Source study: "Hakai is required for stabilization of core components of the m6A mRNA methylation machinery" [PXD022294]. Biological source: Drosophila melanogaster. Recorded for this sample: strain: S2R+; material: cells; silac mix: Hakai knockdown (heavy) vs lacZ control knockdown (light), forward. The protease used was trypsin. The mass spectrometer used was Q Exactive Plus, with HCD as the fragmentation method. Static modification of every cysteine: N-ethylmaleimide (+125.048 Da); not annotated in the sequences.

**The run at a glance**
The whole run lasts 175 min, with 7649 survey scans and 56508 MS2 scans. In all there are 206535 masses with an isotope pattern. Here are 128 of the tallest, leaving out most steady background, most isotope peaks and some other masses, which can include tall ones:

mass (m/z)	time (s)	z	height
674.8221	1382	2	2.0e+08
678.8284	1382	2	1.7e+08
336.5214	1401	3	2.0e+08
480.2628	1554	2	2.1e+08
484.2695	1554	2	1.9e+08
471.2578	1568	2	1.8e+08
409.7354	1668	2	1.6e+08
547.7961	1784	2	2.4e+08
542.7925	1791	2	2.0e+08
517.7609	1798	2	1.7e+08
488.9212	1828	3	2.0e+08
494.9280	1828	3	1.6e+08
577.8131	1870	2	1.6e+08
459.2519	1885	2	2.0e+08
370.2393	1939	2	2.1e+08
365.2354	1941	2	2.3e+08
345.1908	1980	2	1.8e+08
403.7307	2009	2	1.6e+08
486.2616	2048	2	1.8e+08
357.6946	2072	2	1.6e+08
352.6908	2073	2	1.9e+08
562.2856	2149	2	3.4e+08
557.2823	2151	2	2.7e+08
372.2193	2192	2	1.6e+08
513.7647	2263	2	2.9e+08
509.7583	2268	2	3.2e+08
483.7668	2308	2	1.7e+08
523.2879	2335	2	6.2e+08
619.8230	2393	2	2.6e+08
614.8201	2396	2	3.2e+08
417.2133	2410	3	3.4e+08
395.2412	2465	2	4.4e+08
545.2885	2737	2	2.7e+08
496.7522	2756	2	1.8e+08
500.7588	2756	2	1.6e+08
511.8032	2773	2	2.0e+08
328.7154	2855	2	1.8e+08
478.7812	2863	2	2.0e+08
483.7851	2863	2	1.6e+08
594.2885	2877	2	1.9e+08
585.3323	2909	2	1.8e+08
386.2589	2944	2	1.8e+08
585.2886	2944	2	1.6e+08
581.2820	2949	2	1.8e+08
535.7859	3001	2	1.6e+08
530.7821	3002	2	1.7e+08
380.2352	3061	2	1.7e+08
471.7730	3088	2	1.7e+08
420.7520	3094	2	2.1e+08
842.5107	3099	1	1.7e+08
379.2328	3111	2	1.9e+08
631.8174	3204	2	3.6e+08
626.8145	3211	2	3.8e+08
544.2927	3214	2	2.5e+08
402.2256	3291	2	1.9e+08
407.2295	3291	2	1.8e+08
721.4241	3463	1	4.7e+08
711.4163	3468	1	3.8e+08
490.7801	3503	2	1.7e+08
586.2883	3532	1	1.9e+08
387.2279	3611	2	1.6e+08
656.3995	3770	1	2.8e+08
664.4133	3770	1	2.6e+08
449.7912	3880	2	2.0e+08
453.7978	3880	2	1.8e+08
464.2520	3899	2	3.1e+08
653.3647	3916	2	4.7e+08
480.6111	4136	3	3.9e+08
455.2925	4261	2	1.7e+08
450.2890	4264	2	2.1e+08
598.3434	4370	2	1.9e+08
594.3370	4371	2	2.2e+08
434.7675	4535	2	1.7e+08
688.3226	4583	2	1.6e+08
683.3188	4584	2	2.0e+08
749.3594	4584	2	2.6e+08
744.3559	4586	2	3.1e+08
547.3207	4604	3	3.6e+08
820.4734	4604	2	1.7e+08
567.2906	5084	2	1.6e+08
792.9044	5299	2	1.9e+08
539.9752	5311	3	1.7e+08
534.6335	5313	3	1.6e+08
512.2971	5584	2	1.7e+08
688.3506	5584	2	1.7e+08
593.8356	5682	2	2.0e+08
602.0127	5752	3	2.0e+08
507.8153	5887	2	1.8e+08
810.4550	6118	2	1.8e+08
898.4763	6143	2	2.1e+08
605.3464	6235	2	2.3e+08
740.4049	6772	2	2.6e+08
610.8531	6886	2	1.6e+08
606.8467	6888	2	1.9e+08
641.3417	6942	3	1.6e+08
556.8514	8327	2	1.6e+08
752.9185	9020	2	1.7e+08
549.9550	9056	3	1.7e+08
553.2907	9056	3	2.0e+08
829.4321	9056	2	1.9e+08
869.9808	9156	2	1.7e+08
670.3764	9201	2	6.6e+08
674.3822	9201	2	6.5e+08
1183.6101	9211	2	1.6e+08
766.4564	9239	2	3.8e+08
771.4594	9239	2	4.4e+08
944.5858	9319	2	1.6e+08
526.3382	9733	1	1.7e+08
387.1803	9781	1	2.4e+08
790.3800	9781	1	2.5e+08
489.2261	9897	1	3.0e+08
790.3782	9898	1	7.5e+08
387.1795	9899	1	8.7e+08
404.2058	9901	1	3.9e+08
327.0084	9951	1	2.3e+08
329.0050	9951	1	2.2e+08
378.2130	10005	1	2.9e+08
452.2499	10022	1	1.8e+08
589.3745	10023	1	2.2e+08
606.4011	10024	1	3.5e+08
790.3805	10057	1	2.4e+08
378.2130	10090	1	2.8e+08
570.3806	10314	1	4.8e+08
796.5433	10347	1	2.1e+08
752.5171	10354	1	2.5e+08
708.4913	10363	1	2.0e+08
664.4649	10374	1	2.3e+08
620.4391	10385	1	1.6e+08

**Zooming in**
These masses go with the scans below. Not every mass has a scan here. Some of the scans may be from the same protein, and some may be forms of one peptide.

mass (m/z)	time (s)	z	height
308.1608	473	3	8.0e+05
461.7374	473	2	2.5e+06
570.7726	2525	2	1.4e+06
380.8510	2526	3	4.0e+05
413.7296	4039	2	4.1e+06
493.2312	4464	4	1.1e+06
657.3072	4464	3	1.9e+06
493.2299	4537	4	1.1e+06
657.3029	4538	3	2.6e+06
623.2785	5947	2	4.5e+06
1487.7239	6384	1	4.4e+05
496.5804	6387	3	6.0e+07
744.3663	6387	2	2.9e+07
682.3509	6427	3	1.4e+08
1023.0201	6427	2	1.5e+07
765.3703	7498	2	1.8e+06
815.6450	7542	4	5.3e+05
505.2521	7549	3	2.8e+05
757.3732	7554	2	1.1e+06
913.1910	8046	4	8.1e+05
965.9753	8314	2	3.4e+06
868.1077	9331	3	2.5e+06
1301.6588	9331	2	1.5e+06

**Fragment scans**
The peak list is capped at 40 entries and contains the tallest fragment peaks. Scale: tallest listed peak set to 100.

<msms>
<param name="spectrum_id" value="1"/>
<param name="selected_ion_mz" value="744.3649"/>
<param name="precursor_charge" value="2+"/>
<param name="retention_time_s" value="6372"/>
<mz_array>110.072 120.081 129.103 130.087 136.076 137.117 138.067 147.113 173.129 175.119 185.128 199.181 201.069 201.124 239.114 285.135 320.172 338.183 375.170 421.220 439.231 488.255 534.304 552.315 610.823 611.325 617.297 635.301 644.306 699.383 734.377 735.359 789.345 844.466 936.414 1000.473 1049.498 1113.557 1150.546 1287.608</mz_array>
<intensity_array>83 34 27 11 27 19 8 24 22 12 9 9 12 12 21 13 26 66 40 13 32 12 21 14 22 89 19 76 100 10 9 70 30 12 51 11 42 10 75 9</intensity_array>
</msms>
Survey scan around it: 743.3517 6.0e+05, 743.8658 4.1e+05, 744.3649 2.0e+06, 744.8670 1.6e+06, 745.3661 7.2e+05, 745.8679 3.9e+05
Labelled peaks:
| m/z | ion |
|---|---|
| 147.11 | y1+ |
| 375.17 | y2+ |
| 488.26 | y3+ |
| 617.30 | y4+ |
| 789.35 | y6+ |
| 936.41 | y7+ |
| 1049.50 | y8+ |
| 1150.55 | y9+ |
| 1287.61 | y10+ |
| 644.31 | y10++ |
| 201.12 | b2+ |
| 338.18 | b3+ |
| 439.23 | b4+ |
| 552.32 | b5+ |
| 699.38 | b6+ |
| 1000.47 | b9+ |
| 1113.56 | b10+ |
| 129.10 | y1-H2O+ |
| 130.09 | y1-NH3+ |
| 635.30 | y10-H2O++ |
| 320.17 | b3-H2O+ |
| 421.22 | b4-H2O+ |
| 534.30 | b5-H2O+ |
| 173.13 | a2+ |
| 735.36 | precursor-H2O++ |
| 239.11 | int. HT |
| 110.07 | Imm-H |
| 120.08 | Imm-F |
Sequence: SLHTLFGDELCK
Certainty: 99%
Source protein: Albumin (ALB, P02769, Bos taurus), a common contaminant

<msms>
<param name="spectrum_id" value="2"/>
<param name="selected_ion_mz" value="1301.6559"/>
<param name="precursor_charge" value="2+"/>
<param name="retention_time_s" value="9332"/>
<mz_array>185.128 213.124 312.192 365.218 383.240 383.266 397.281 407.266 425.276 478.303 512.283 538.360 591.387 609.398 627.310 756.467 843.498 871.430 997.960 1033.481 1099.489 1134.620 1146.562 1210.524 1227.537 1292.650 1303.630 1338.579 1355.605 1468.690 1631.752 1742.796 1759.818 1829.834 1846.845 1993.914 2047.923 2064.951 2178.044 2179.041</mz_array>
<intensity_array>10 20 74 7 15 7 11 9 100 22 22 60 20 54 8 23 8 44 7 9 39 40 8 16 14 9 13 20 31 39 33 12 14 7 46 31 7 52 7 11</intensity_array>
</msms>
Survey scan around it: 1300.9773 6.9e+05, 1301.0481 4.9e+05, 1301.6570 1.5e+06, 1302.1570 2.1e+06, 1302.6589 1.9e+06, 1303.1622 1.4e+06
Labelled peaks:
| m/z | ion |
|---|---|
| 383.24 | y3+ |
| 512.28 | y4+ |
| 627.31 | y5+ |
| 871.43 | y7+ |
| 1099.49 | y8+ |
| 1227.54 | y9+ |
| 1355.61 | y10+ |
| 1468.69 | y11+ |
| 1631.75 | y12+ |
| 1759.82 | y13+ |
| 1846.85 | y14+ |
| 1993.91 | y15+ |
| 2064.95 | y16+ |
| 2178.04 | y17+ |
| 213.12 | b2+ |
| 312.19 | b3+ |
| 425.28 | b4+ |
| 538.36 | b5+ |
| 609.40 | b6+ |
| 756.47 | b7+ |
| 843.50 | b8+ |
| 1134.62 | b10+ |
| 1210.52 | y9-NH3+ |
| 1338.58 | y10-NH3+ |
| 1742.80 | y13-NH3+ |
| 2047.92 | y16-NH3+ |
| 407.27 | b4-H2O+ |
| 591.39 | b6-H2O+ |
| 185.13 | a2+ |
| 397.28 | a4+ |
| 1292.65 | precursor-H2O++ |
| 2179.04 | y17+ 13C |
Sequence: [Acetyl]-GLVLIAFSQYLQQCPFDEHVK
Certainty: 90%
Source protein: Albumin (ALB, P02769, Bos taurus), a common contaminant

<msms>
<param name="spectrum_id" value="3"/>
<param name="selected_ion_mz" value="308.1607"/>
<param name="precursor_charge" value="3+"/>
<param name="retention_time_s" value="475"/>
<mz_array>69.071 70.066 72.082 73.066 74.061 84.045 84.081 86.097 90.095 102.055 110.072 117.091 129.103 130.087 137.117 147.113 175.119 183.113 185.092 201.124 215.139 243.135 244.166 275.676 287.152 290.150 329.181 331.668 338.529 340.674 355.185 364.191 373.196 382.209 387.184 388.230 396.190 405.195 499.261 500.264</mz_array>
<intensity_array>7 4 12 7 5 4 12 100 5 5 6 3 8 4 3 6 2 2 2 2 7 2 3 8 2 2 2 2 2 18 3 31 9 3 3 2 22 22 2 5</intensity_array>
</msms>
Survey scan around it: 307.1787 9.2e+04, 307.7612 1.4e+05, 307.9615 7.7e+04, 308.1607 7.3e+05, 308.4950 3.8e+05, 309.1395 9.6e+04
Labelled peaks:
| m/z | ion |
|---|---|
| 147.11 | y1+ |
| 74.06 | y1++ |
| 290.15 | y4++ |
| 340.67 | y5++ |
| 405.20 | y6++ |
| 243.14 | b2+ |
| 129.10 | y1-H2O+ |
| 130.09 | y1-NH3+ |
| 331.67 | y5-H2O++ |
| 373.20 | y6-CH4SO++ |
| 396.19 | y6-H2O++ |
| 215.14 | a2+ |
| 84.05 | Imm-E-H2O |
| 84.08 | Imm-K-NH3 |
| 86.10 | Imm-L/I |
| 102.06 | Imm-E |
Sequence: IETM[Oxidation]REK
Certainty: 95%
Source protein: Albumin (ALB, P02769, Bos taurus), a common contaminant

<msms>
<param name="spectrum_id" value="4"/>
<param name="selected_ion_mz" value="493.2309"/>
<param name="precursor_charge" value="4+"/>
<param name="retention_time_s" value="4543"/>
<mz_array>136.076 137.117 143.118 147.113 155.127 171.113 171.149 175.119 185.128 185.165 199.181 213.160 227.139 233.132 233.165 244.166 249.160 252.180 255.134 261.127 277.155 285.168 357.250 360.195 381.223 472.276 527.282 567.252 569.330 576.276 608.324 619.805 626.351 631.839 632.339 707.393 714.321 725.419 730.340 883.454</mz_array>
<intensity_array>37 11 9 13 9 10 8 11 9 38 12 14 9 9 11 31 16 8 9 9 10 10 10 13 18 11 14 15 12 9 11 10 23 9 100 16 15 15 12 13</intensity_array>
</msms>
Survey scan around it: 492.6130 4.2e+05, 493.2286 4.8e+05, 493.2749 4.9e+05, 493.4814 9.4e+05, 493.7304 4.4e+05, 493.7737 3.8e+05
Labelled peaks:
| m/z | ion |
|---|---|
| 147.11 | y1+ |
| 244.17 | y2+ |
| 357.25 | y3+ |
| 472.28 | y4+ |
| 569.33 | y5+ |
| 285.17 | y5++ |
| 619.81 | y11++ |
| 576.28 | y14+++ |
| 227.14 | y2-NH3+ |
Sequence: NECFLSHKDDSPDLPK
Certainty: 90%
Source protein: Albumin (ALB, P02769, Bos taurus), a common contaminant

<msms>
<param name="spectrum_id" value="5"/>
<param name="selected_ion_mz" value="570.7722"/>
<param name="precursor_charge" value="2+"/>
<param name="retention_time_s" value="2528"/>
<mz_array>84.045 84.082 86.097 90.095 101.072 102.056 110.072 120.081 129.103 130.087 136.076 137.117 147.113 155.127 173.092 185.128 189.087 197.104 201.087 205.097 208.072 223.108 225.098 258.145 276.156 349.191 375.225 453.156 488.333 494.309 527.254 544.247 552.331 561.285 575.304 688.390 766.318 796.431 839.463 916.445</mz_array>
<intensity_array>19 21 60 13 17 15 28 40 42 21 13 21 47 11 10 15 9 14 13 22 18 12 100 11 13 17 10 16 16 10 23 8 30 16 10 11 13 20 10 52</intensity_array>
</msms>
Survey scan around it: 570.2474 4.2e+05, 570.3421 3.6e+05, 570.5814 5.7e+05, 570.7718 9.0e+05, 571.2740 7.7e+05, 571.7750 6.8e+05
Labelled peaks:
| m/z | ion |
|---|---|
| 147.11 | y1+ |
| 276.16 | y2+ |
| 375.23 | y3+ |
| 575.30 | y5+ |
| 688.39 | y6+ |
| 916.45 | y7+ |
| 527.25 | y8++ |
| 225.10 | b2+ |
| 453.16 | b3+ |
| 766.32 | b6+ |
| 129.10 | y1-H2O+ |
| 130.09 | y1-NH3+ |
| 258.15 | y2-H2O+ |
| 197.10 | a2+ |
| 173.09 | int. AE-CO |
| 185.13 | int. IA |
| 201.09 | int. AE |
| 84.05 | Imm-E-H2O |
| 84.08 | Imm-K-NH3 |
| 86.10 | Imm-L/I |
| 102.06 | Imm-E |
| 110.07 | Imm-H |
Sequence: SHCIAEVEK
Certainty: 99%
Source protein: Albumin (ALB, P02769, Bos taurus), a common contaminant

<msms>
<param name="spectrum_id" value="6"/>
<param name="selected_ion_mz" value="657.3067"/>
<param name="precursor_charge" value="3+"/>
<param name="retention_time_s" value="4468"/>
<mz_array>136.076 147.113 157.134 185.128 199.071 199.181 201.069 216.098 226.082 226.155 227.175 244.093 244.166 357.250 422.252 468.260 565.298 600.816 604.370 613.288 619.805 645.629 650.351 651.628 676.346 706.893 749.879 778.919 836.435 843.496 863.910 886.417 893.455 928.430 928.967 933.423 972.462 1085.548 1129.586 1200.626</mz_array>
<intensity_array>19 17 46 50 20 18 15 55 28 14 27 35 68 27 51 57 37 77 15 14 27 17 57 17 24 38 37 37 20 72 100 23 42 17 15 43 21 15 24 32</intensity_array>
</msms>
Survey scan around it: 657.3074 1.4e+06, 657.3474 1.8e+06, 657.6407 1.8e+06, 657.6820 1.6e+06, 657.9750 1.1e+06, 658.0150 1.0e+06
Same neutral mass as scan 4, at another charge. Recurring here: scan 4's y1+, y2+, y3+ and y11++.
Labelled peaks:
| m/z | ion |
|---|---|
| 147.11 | y1+ |
| 244.17 | y2+ |
| 357.25 | y3+ |
| 886.42 | y8+ |
| 619.81 | y11++ |
| 676.35 | y12++ |
| 749.88 | y13++ |
| 863.91 | y14++ |
| 928.43 | y15++ |
| 244.09 | b2+ |
| 226.16 | y2-H2O+ |
| 226.08 | b2-H2O+ |
| 216.10 | a2+ |
| 651.63 | precursor-NH3+++ |
Sequence: NECFLSHKDDSPDLPK
Certainty: 99%
Source protein: Albumin (ALB, P02769, Bos taurus), a common contaminant

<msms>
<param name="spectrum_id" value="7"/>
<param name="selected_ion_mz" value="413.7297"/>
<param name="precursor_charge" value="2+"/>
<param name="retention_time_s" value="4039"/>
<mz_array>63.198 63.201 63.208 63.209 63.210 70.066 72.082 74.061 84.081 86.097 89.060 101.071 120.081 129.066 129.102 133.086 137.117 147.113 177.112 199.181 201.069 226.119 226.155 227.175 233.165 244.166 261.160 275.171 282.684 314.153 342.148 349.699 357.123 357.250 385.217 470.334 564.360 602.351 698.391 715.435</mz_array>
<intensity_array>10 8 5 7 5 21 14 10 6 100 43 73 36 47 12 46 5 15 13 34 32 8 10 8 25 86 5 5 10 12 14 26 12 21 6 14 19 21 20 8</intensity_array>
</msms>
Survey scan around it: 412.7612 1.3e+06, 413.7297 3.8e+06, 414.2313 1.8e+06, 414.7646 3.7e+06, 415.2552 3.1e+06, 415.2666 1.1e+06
Labelled peaks:
| m/z | ion |
|---|---|
| 147.11 | y1+ |
| 244.17 | y2+ |
| 357.25 | y3+ |
| 470.33 | y4+ |
| 698.39 | y5+ |
| 349.70 | y5++ |
| 385.22 | y6++ |
| 129.07 | b2+ |
| 357.12 | b3+ |
| 129.10 | y1-H2O+ |
| 226.16 | y2-H2O+ |
| 101.07 | a2+ |
| 199.18 | int. LL-CO |
| 227.18 | int. LL |
| 314.15 | int. CL-CO |
| 342.15 | int. CL |
| 70.07 | Imm-P |
| 84.08 | Imm-K-NH3 |
| 86.10 | Imm-L/I |
Sequence: GACLLPK
Certainty: 99%
Source protein: Albumin (ALB, P02769, Bos taurus), a common contaminant

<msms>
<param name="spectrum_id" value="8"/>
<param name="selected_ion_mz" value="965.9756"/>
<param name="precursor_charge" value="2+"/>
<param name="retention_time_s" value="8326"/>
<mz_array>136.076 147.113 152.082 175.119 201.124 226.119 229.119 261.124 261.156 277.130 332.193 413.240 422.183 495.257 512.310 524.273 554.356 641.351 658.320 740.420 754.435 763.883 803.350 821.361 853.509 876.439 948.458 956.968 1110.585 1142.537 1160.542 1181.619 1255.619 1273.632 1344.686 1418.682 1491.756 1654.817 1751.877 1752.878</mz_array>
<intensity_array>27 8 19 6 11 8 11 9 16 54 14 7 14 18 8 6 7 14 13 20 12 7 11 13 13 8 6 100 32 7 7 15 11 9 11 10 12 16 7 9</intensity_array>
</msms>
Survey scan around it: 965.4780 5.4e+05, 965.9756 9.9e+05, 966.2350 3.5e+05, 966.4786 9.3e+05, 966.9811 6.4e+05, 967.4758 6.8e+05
Labelled peaks:
| m/z | ion |
|---|---|
| 147.11 | y1+ |
| 261.16 | y2+ |
| 332.19 | y3+ |
| 495.26 | y4+ |
| 658.32 | y5+ |
| 1110.59 | y9+ |
| 1181.62 | y10+ |
| 1344.69 | y11+ |
| 1491.76 | y12+ |
| 1654.82 | y13+ |
| 1751.88 | y14+ |
| 876.44 | y14++ |
| 277.13 | b2+ |
| 821.36 | b6+ |
| 1160.54 | b9+ |
| 1273.63 | b10+ |
| 422.18 | b3-H2O+ |
| 803.35 | b6-H2O+ |
| 1142.54 | b9-H2O+ |
| 1255.62 | b10-H2O+ |
| 1418.68 | b11-H2O+ |
| 152.08 | a1+ |
| 956.97 | precursor-H2O++ |
| 261.12 | int. PY |
| 136.08 | Imm-Y |
| 1752.88 | y14+ 13C |
Sequence: [Acetyl]-HPYFYAPELLYYANK
Certainty: 40%
Competing matches: another sequence or form - 60%
Source protein: Albumin (ALB, P02769, Bos taurus), a common contaminant, if the peptide is right

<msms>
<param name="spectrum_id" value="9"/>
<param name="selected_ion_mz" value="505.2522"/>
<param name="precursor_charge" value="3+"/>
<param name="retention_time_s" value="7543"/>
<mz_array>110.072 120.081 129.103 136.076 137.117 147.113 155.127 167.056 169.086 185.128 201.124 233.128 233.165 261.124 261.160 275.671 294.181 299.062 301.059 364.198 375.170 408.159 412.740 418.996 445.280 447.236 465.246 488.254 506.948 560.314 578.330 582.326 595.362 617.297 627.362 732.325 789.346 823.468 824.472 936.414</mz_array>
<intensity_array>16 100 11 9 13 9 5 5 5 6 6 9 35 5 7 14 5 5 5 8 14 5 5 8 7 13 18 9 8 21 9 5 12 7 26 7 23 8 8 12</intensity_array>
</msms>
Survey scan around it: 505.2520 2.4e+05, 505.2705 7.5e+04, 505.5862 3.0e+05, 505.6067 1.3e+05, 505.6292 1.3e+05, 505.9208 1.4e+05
Against scan 1, this peptide measures about 26.02 Da heavier. The peaks in common include scan 1's y1+, y2+, y3+, y4+, y6+ and y7+. Shifted by that mass: scan 1's b3+ to 364.20, b4+ to 465.25, b5+ to 578.33.
Labelled peaks:
| m/z | ion |
|---|---|
| 147.11 | y1+ |
| 375.17 | y2+ |
| 488.25 | y3+ |
| 617.30 | y4+ |
| 732.33 | y5+ |
| 789.35 | y6+ |
| 936.41 | y7+ |
| 364.20 | b3+ |
| 465.25 | b4+ |
| 233.13 | b4++ |
| 578.33 | b5+ |
| 129.10 | y1-H2O+ |
| 447.24 | b4-H2O+ |
| 560.31 | b5-H2O+ |
| 233.17 | int. LF-CO |
| 261.16 | int. LF |
| 110.07 | Imm-H |
| 120.08 | Imm-F |
Sequence: [Delta:H(2)C(2)]-SLHTLFGDELCK
Certainty: 85%
Competing matches: another sequence or form - 15%
Source protein: Albumin (ALB, P02769, Bos taurus), a common contaminant

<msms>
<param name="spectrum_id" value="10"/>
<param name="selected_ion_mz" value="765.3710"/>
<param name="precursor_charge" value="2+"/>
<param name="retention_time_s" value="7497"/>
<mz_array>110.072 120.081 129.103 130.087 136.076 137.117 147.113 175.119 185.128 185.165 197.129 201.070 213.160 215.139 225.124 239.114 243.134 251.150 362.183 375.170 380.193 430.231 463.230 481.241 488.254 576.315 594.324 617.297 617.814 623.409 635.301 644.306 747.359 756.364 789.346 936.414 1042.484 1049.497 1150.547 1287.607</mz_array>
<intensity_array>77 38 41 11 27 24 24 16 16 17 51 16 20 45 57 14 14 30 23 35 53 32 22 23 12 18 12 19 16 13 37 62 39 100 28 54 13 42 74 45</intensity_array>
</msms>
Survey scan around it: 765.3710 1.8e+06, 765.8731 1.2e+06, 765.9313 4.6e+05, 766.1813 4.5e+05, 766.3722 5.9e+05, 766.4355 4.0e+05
Compared with scan 1, this peptide measures about 42.01 Da heavier. The peaks in common include scan 1's y3+, y4+, y6+, y7+, y8+, y9+, y10+ and y10++. Shifted by that mass: scan 1's b2+ to 243.13, b3+ to 380.19, b4+ to 481.24, b5+ to 594.32, b9+ to 1042.48.
Labelled peaks:
| m/z | ion |
|---|---|
| 147.11 | y1+ |
| 375.17 | y2+ |
| 488.25 | y3+ |
| 617.30 | y4+ |
| 789.35 | y6+ |
| 936.41 | y7+ |
| 1049.50 | y8+ |
| 1150.55 | y9+ |
| 1287.61 | y10+ |
| 644.31 | y10++ |
| 243.13 | b2+ |
| 380.19 | b3+ |
| 481.24 | b4+ |
| 594.32 | b5+ |
| 1042.48 | b9+ |
| 129.10 | y1-H2O+ |
| 130.09 | y1-NH3+ |
| 635.30 | y10-H2O++ |
| 225.12 | b2-H2O+ |
| 362.18 | b3-H2O+ |
| 463.23 | b4-H2O+ |
| 576.32 | b5-H2O+ |
| 215.14 | a2+ |
| 756.36 | precursor-H2O++ |
| 239.11 | int. HT |
| 251.15 | int. LH |
| 110.07 | Imm-H |
| 120.08 | Imm-F |
Sequence: [Acetyl]-SLHTLFGDELCK
Certainty: 90%
Source protein: Albumin (ALB, P02769, Bos taurus), a common contaminant

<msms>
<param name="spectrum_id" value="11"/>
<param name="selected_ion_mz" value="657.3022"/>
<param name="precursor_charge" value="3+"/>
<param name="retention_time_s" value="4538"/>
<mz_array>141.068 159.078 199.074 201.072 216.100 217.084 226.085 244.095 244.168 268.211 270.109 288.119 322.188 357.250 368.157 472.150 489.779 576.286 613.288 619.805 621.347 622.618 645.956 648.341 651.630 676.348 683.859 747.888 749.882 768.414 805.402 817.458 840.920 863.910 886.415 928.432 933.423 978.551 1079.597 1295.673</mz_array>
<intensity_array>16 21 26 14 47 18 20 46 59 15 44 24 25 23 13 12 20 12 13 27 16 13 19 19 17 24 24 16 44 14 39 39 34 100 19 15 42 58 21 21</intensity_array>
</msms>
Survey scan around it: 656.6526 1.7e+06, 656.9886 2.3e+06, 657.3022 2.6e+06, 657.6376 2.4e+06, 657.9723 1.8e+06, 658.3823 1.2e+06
The same neutral mass as scan 4, at another charge and at about the same time. Recurring here: scan 4's y2+, y3+ and y11++.
Labelled peaks:
| m/z | ion |
|---|---|
| 244.17 | y2+ |
| 357.25 | y3+ |
| 886.42 | y8+ |
| 576.29 | y10++ |
| 619.81 | y11++ |
| 676.35 | y12++ |
| 749.88 | y13++ |
| 863.91 | y14++ |
| 928.43 | y15++ |
| 244.10 | b2+ |
| 472.15 | b3+ |
| 226.09 | b2-H2O+ |
| 216.10 | a2+ |
| 651.63 | precursor-NH3+++ |
Sequence: NECFLSHKDDSPDLPK
Certainty: 90%
Source protein: Albumin (ALB, P02769, Bos taurus), a common contaminant

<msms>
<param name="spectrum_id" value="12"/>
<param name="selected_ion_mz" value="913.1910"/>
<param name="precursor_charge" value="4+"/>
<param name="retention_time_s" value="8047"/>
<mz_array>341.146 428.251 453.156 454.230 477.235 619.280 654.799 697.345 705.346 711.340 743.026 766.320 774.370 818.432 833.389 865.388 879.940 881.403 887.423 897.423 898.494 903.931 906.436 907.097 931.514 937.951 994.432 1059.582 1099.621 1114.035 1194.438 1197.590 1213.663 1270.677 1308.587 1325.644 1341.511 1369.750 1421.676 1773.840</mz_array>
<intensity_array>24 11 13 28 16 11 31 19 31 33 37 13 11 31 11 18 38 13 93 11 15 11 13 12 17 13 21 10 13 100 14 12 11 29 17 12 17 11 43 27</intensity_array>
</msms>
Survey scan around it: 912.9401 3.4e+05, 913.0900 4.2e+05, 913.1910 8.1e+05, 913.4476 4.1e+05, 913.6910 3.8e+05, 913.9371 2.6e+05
Labelled peaks:
| m/z | ion |
|---|---|
| 1773.84 | y15+ |
| 887.42 | y15++ |
| 1114.04 | y19++ |
| 743.03 | y19+++ |
| 453.16 | b3+ |
| 766.32 | b6+ |
| 865.39 | b7+ |
| 994.43 | b8+ |
| 619.28 | b10++ |
| 1308.59 | b11+ |
| 654.80 | b11++ |
| 1421.68 | b12+ |
| 711.34 | b12++ |
| 881.40 | b15++ |
| 937.95 | b16++ |
| 1197.59 | y21-NH3++ |
| 341.15 | int. PEN |
| 428.25 | int. KDAI |
| 454.23 | int. IPEN |
Sequence: SHCIAEVEKDAIPENLPPLTADFAEDKDVCK with an M+2 precursor
Certainty: 90%
Source protein: Albumin (ALB, P02769, Bos taurus), a common contaminant

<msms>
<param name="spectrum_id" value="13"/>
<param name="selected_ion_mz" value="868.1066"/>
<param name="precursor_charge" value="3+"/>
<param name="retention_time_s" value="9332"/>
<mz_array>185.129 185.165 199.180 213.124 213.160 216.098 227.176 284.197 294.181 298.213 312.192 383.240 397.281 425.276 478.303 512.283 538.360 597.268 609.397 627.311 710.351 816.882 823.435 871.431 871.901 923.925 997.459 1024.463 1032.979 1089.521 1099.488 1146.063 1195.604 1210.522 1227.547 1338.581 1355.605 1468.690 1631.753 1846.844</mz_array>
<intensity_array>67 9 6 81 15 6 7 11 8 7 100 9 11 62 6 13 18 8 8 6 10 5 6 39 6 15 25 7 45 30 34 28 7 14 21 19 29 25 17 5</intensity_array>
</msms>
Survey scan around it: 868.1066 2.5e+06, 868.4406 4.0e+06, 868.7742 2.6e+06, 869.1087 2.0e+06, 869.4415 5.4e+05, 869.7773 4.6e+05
The same neutral mass as scan 2, in a different charge state and at about the same time. The peaks in common include scan 2's y5+, y7+, y8+, y9+, y10+, y11+, y12+ and y14+.
Labelled peaks:
| m/z | ion |
|---|---|
| 383.24 | y3+ |
| 512.28 | y4+ |
| 627.31 | y5+ |
| 871.43 | y7+ |
| 1099.49 | y8+ |
| 1227.55 | y9+ |
| 1355.61 | y10+ |
| 1468.69 | y11+ |
| 1631.75 | y12+ |
| 1846.84 | y14+ |
| 923.93 | y14++ |
| 997.46 | y15++ |
| 1032.98 | y16++ |
| 1089.52 | y17++ |
| 1146.06 | y18++ |
| 1195.60 | y19++ |
| 213.12 | b2+ |
| 312.19 | b3+ |
| 425.28 | b4+ |
| 538.36 | b5+ |
| 609.40 | b6+ |
| 1210.52 | y9-NH3+ |
| 1338.58 | y10-NH3+ |
| 871.90 | y13-NH3++ |
| 1024.46 | y16-NH3++ |
| 294.18 | b3-H2O+ |
| 185.13 | a2+ |
| 284.20 | a3+ |
| 397.28 | a4+ |
| 185.17 | int. LV-CO |
| 199.18 | int. LI-CO |
| 213.16 | int. LV |
| 216.10 | int. SQ |
| 227.18 | int. LI |
| 298.21 | int. LIA |
Sequence: [Acetyl]-GLVLIAFSQYLQQCPFDEHVK
Certainty: 85%
Competing matches: another sequence or form - 15%
Source protein: Albumin (ALB, P02769, Bos taurus), a common contaminant

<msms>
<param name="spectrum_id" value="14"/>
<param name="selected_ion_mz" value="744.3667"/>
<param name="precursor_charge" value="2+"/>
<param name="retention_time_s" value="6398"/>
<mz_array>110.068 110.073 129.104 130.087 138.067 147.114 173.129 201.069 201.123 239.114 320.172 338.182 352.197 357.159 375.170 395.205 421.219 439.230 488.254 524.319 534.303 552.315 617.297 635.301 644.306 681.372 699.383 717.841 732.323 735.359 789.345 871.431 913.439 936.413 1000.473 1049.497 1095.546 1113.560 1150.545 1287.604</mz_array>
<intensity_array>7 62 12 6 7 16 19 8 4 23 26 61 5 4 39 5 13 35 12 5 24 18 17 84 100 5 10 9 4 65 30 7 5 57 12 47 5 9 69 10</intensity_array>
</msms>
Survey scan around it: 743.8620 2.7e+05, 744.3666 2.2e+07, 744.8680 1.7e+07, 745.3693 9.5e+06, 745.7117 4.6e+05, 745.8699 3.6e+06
Same precursor as scan 1 and at about the same time. Shared peaks include that scan's y3+, y4+, y6+, y7+, y8+, y9+, y10+ and y10++.
Labelled peaks:
| m/z | ion |
|---|---|
| 147.11 | y1+ |
| 375.17 | y2+ |
| 488.25 | y3+ |
| 617.30 | y4+ |
| 732.32 | y5+ |
| 789.35 | y6+ |
| 936.41 | y7+ |
| 1049.50 | y8+ |
| 1150.55 | y9+ |
| 1287.60 | y10+ |
| 644.31 | y10++ |
| 201.12 | b2+ |
| 338.18 | b3+ |
| 439.23 | b4+ |
| 552.32 | b5+ |
| 699.38 | b6+ |
| 871.43 | b8+ |
| 1000.47 | b9+ |
| 1113.56 | b10+ |
| 129.10 | y1-H2O+ |
| 130.09 | y1-NH3+ |
| 357.16 | y2-H2O+ |
| 635.30 | y10-H2O++ |
| 320.17 | b3-H2O+ |
| 421.22 | b4-H2O+ |
| 534.30 | b5-H2O+ |
| 681.37 | b6-H2O+ |
| 1095.55 | b10-H2O+ |
| 173.13 | a2+ |
| 524.32 | a5+ |
| 735.36 | precursor-H2O++ |
| 239.11 | int. HT |
| 352.20 | int. LHT |
| 110.07 | Imm-H |
Sequence: SLHTLFGDELCK
Certainty: 99%
Source protein: Albumin (ALB, P02769, Bos taurus), a common contaminant

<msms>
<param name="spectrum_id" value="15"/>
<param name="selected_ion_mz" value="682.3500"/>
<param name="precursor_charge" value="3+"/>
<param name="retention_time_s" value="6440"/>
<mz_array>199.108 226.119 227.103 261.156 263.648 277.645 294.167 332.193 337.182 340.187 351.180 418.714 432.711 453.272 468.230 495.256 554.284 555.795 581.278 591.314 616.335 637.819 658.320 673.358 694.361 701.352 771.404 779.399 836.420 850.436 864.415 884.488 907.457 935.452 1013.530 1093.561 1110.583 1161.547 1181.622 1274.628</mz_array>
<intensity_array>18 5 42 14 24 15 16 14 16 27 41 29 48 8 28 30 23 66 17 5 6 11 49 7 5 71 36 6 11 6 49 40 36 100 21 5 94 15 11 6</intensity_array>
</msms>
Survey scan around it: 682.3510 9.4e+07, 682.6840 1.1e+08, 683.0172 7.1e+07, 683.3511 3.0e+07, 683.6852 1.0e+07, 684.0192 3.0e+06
Labelled peaks:
| m/z | ion |
|---|---|
| 261.16 | y2+ |
| 332.19 | y3+ |
| 495.26 | y4+ |
| 658.32 | y5+ |
| 771.40 | y6+ |
| 884.49 | y7+ |
| 1013.53 | y8+ |
| 1110.58 | y9+ |
| 555.80 | y9++ |
| 1181.62 | y10+ |
| 591.31 | y10++ |
| 294.17 | b2+ |
| 554.28 | b4+ |
| 277.65 | b4++ |
| 701.35 | b5+ |
| 351.18 | b5++ |
| 864.42 | b6+ |
| 432.71 | b6++ |
| 935.45 | b7+ |
| 468.23 | b7++ |
| 1161.55 | b9+ |
| 581.28 | b9++ |
| 1274.63 | b10+ |
| 637.82 | b10++ |
| 694.36 | b11++ |
| 1093.56 | y9-NH3+ |
| 673.36 | a5+ |
| 836.42 | a6+ |
| 907.46 | a7+ |
| 199.11 | int. PE-CO |
| 227.10 | int. PE |
| 340.19 | int. PEL |
| 453.27 | int. PELL |
| 616.34 | int. PELLY |
| 779.40 | int. PELLYY |
Sequence: RHPYFYAPELLYYANK
Certainty: 99%
Source protein: Albumin (ALB, P02769, Bos taurus), a common contaminant

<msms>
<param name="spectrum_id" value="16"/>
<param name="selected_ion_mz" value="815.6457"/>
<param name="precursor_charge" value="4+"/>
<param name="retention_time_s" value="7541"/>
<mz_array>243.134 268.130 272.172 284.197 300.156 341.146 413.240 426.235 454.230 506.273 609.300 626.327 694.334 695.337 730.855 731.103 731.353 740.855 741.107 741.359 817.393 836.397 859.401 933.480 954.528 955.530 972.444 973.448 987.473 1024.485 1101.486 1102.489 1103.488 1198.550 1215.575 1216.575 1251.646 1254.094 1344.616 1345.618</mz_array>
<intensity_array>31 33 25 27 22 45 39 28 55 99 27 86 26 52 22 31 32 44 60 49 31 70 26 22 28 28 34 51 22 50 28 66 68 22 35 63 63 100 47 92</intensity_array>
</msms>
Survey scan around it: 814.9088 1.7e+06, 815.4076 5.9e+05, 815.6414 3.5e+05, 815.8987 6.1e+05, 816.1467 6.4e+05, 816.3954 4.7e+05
Labelled peaks: none
Sequence: unknown

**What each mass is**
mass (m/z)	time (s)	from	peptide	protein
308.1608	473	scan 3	IETM[Oxidation]REK	ALB of Bos taurus, a contaminant
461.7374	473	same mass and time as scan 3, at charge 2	IETM[Oxidation]REK	ALB of Bos taurus, a contaminant
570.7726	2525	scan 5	SHCIAEVEK	ALB of Bos taurus, a contaminant
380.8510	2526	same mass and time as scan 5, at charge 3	SHCIAEVEK	ALB of Bos taurus, a contaminant
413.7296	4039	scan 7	GACLLPK	ALB of Bos taurus, a contaminant
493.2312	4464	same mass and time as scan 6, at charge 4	NECFLSHKDDSPDLPK	ALB of Bos taurus, a contaminant
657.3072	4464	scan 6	NECFLSHKDDSPDLPK	ALB of Bos taurus, a contaminant
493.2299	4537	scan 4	NECFLSHKDDSPDLPK	ALB of Bos taurus, a contaminant
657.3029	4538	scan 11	NECFLSHKDDSPDLPK	ALB of Bos taurus, a contaminant
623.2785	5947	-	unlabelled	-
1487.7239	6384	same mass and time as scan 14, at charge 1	SLHTLFGDELCK	ALB of Bos taurus, a contaminant
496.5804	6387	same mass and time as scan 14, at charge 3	SLHTLFGDELCK	ALB of Bos taurus, a contaminant
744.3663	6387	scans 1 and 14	SLHTLFGDELCK	ALB of Bos taurus, a contaminant
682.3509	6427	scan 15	RHPYFYAPELLYYANK	ALB of Bos taurus, a contaminant
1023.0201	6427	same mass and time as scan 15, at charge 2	RHPYFYAPELLYYANK	ALB of Bos taurus, a contaminant
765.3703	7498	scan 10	[Acetyl]-SLHTLFGDELCK	ALB of Bos taurus, a contaminant
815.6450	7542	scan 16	unlabelled	-
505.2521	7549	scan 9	[Delta:H(2)C(2)]-SLHTLFGDELCK	ALB of Bos taurus, a contaminant
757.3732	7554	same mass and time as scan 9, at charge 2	[Delta:H(2)C(2)]-SLHTLFGDELCK	ALB of Bos taurus, a contaminant
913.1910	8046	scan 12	SHCIAEVEKDAIPENLPPLTADFAEDKDVCK with an M+2 precursor	ALB of Bos taurus, a contaminant
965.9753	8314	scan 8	[Acetyl]-HPYFYAPELLYYANK (only a guess)	ALB of Bos taurus, a contaminant, if the peptide is right
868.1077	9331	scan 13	[Acetyl]-GLVLIAFSQYLQQCPFDEHVK	ALB of Bos taurus, a contaminant
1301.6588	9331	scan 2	[Acetyl]-GLVLIAFSQYLQQCPFDEHVK	ALB of Bos taurus, a contaminant

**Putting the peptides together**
- Scans 1, 2, 3, 4, 5, 6, 7, 9, 10, 11, 12, 13, 14 and 15: 8 peptides of Albumin (ALB, P02769, Bos taurus), a common contaminant. These scans cover residues 45-65, 89-100, 123-138, 168-183, 198-211 and 310-340 of its 607 residues. Scan 8 may belong here too.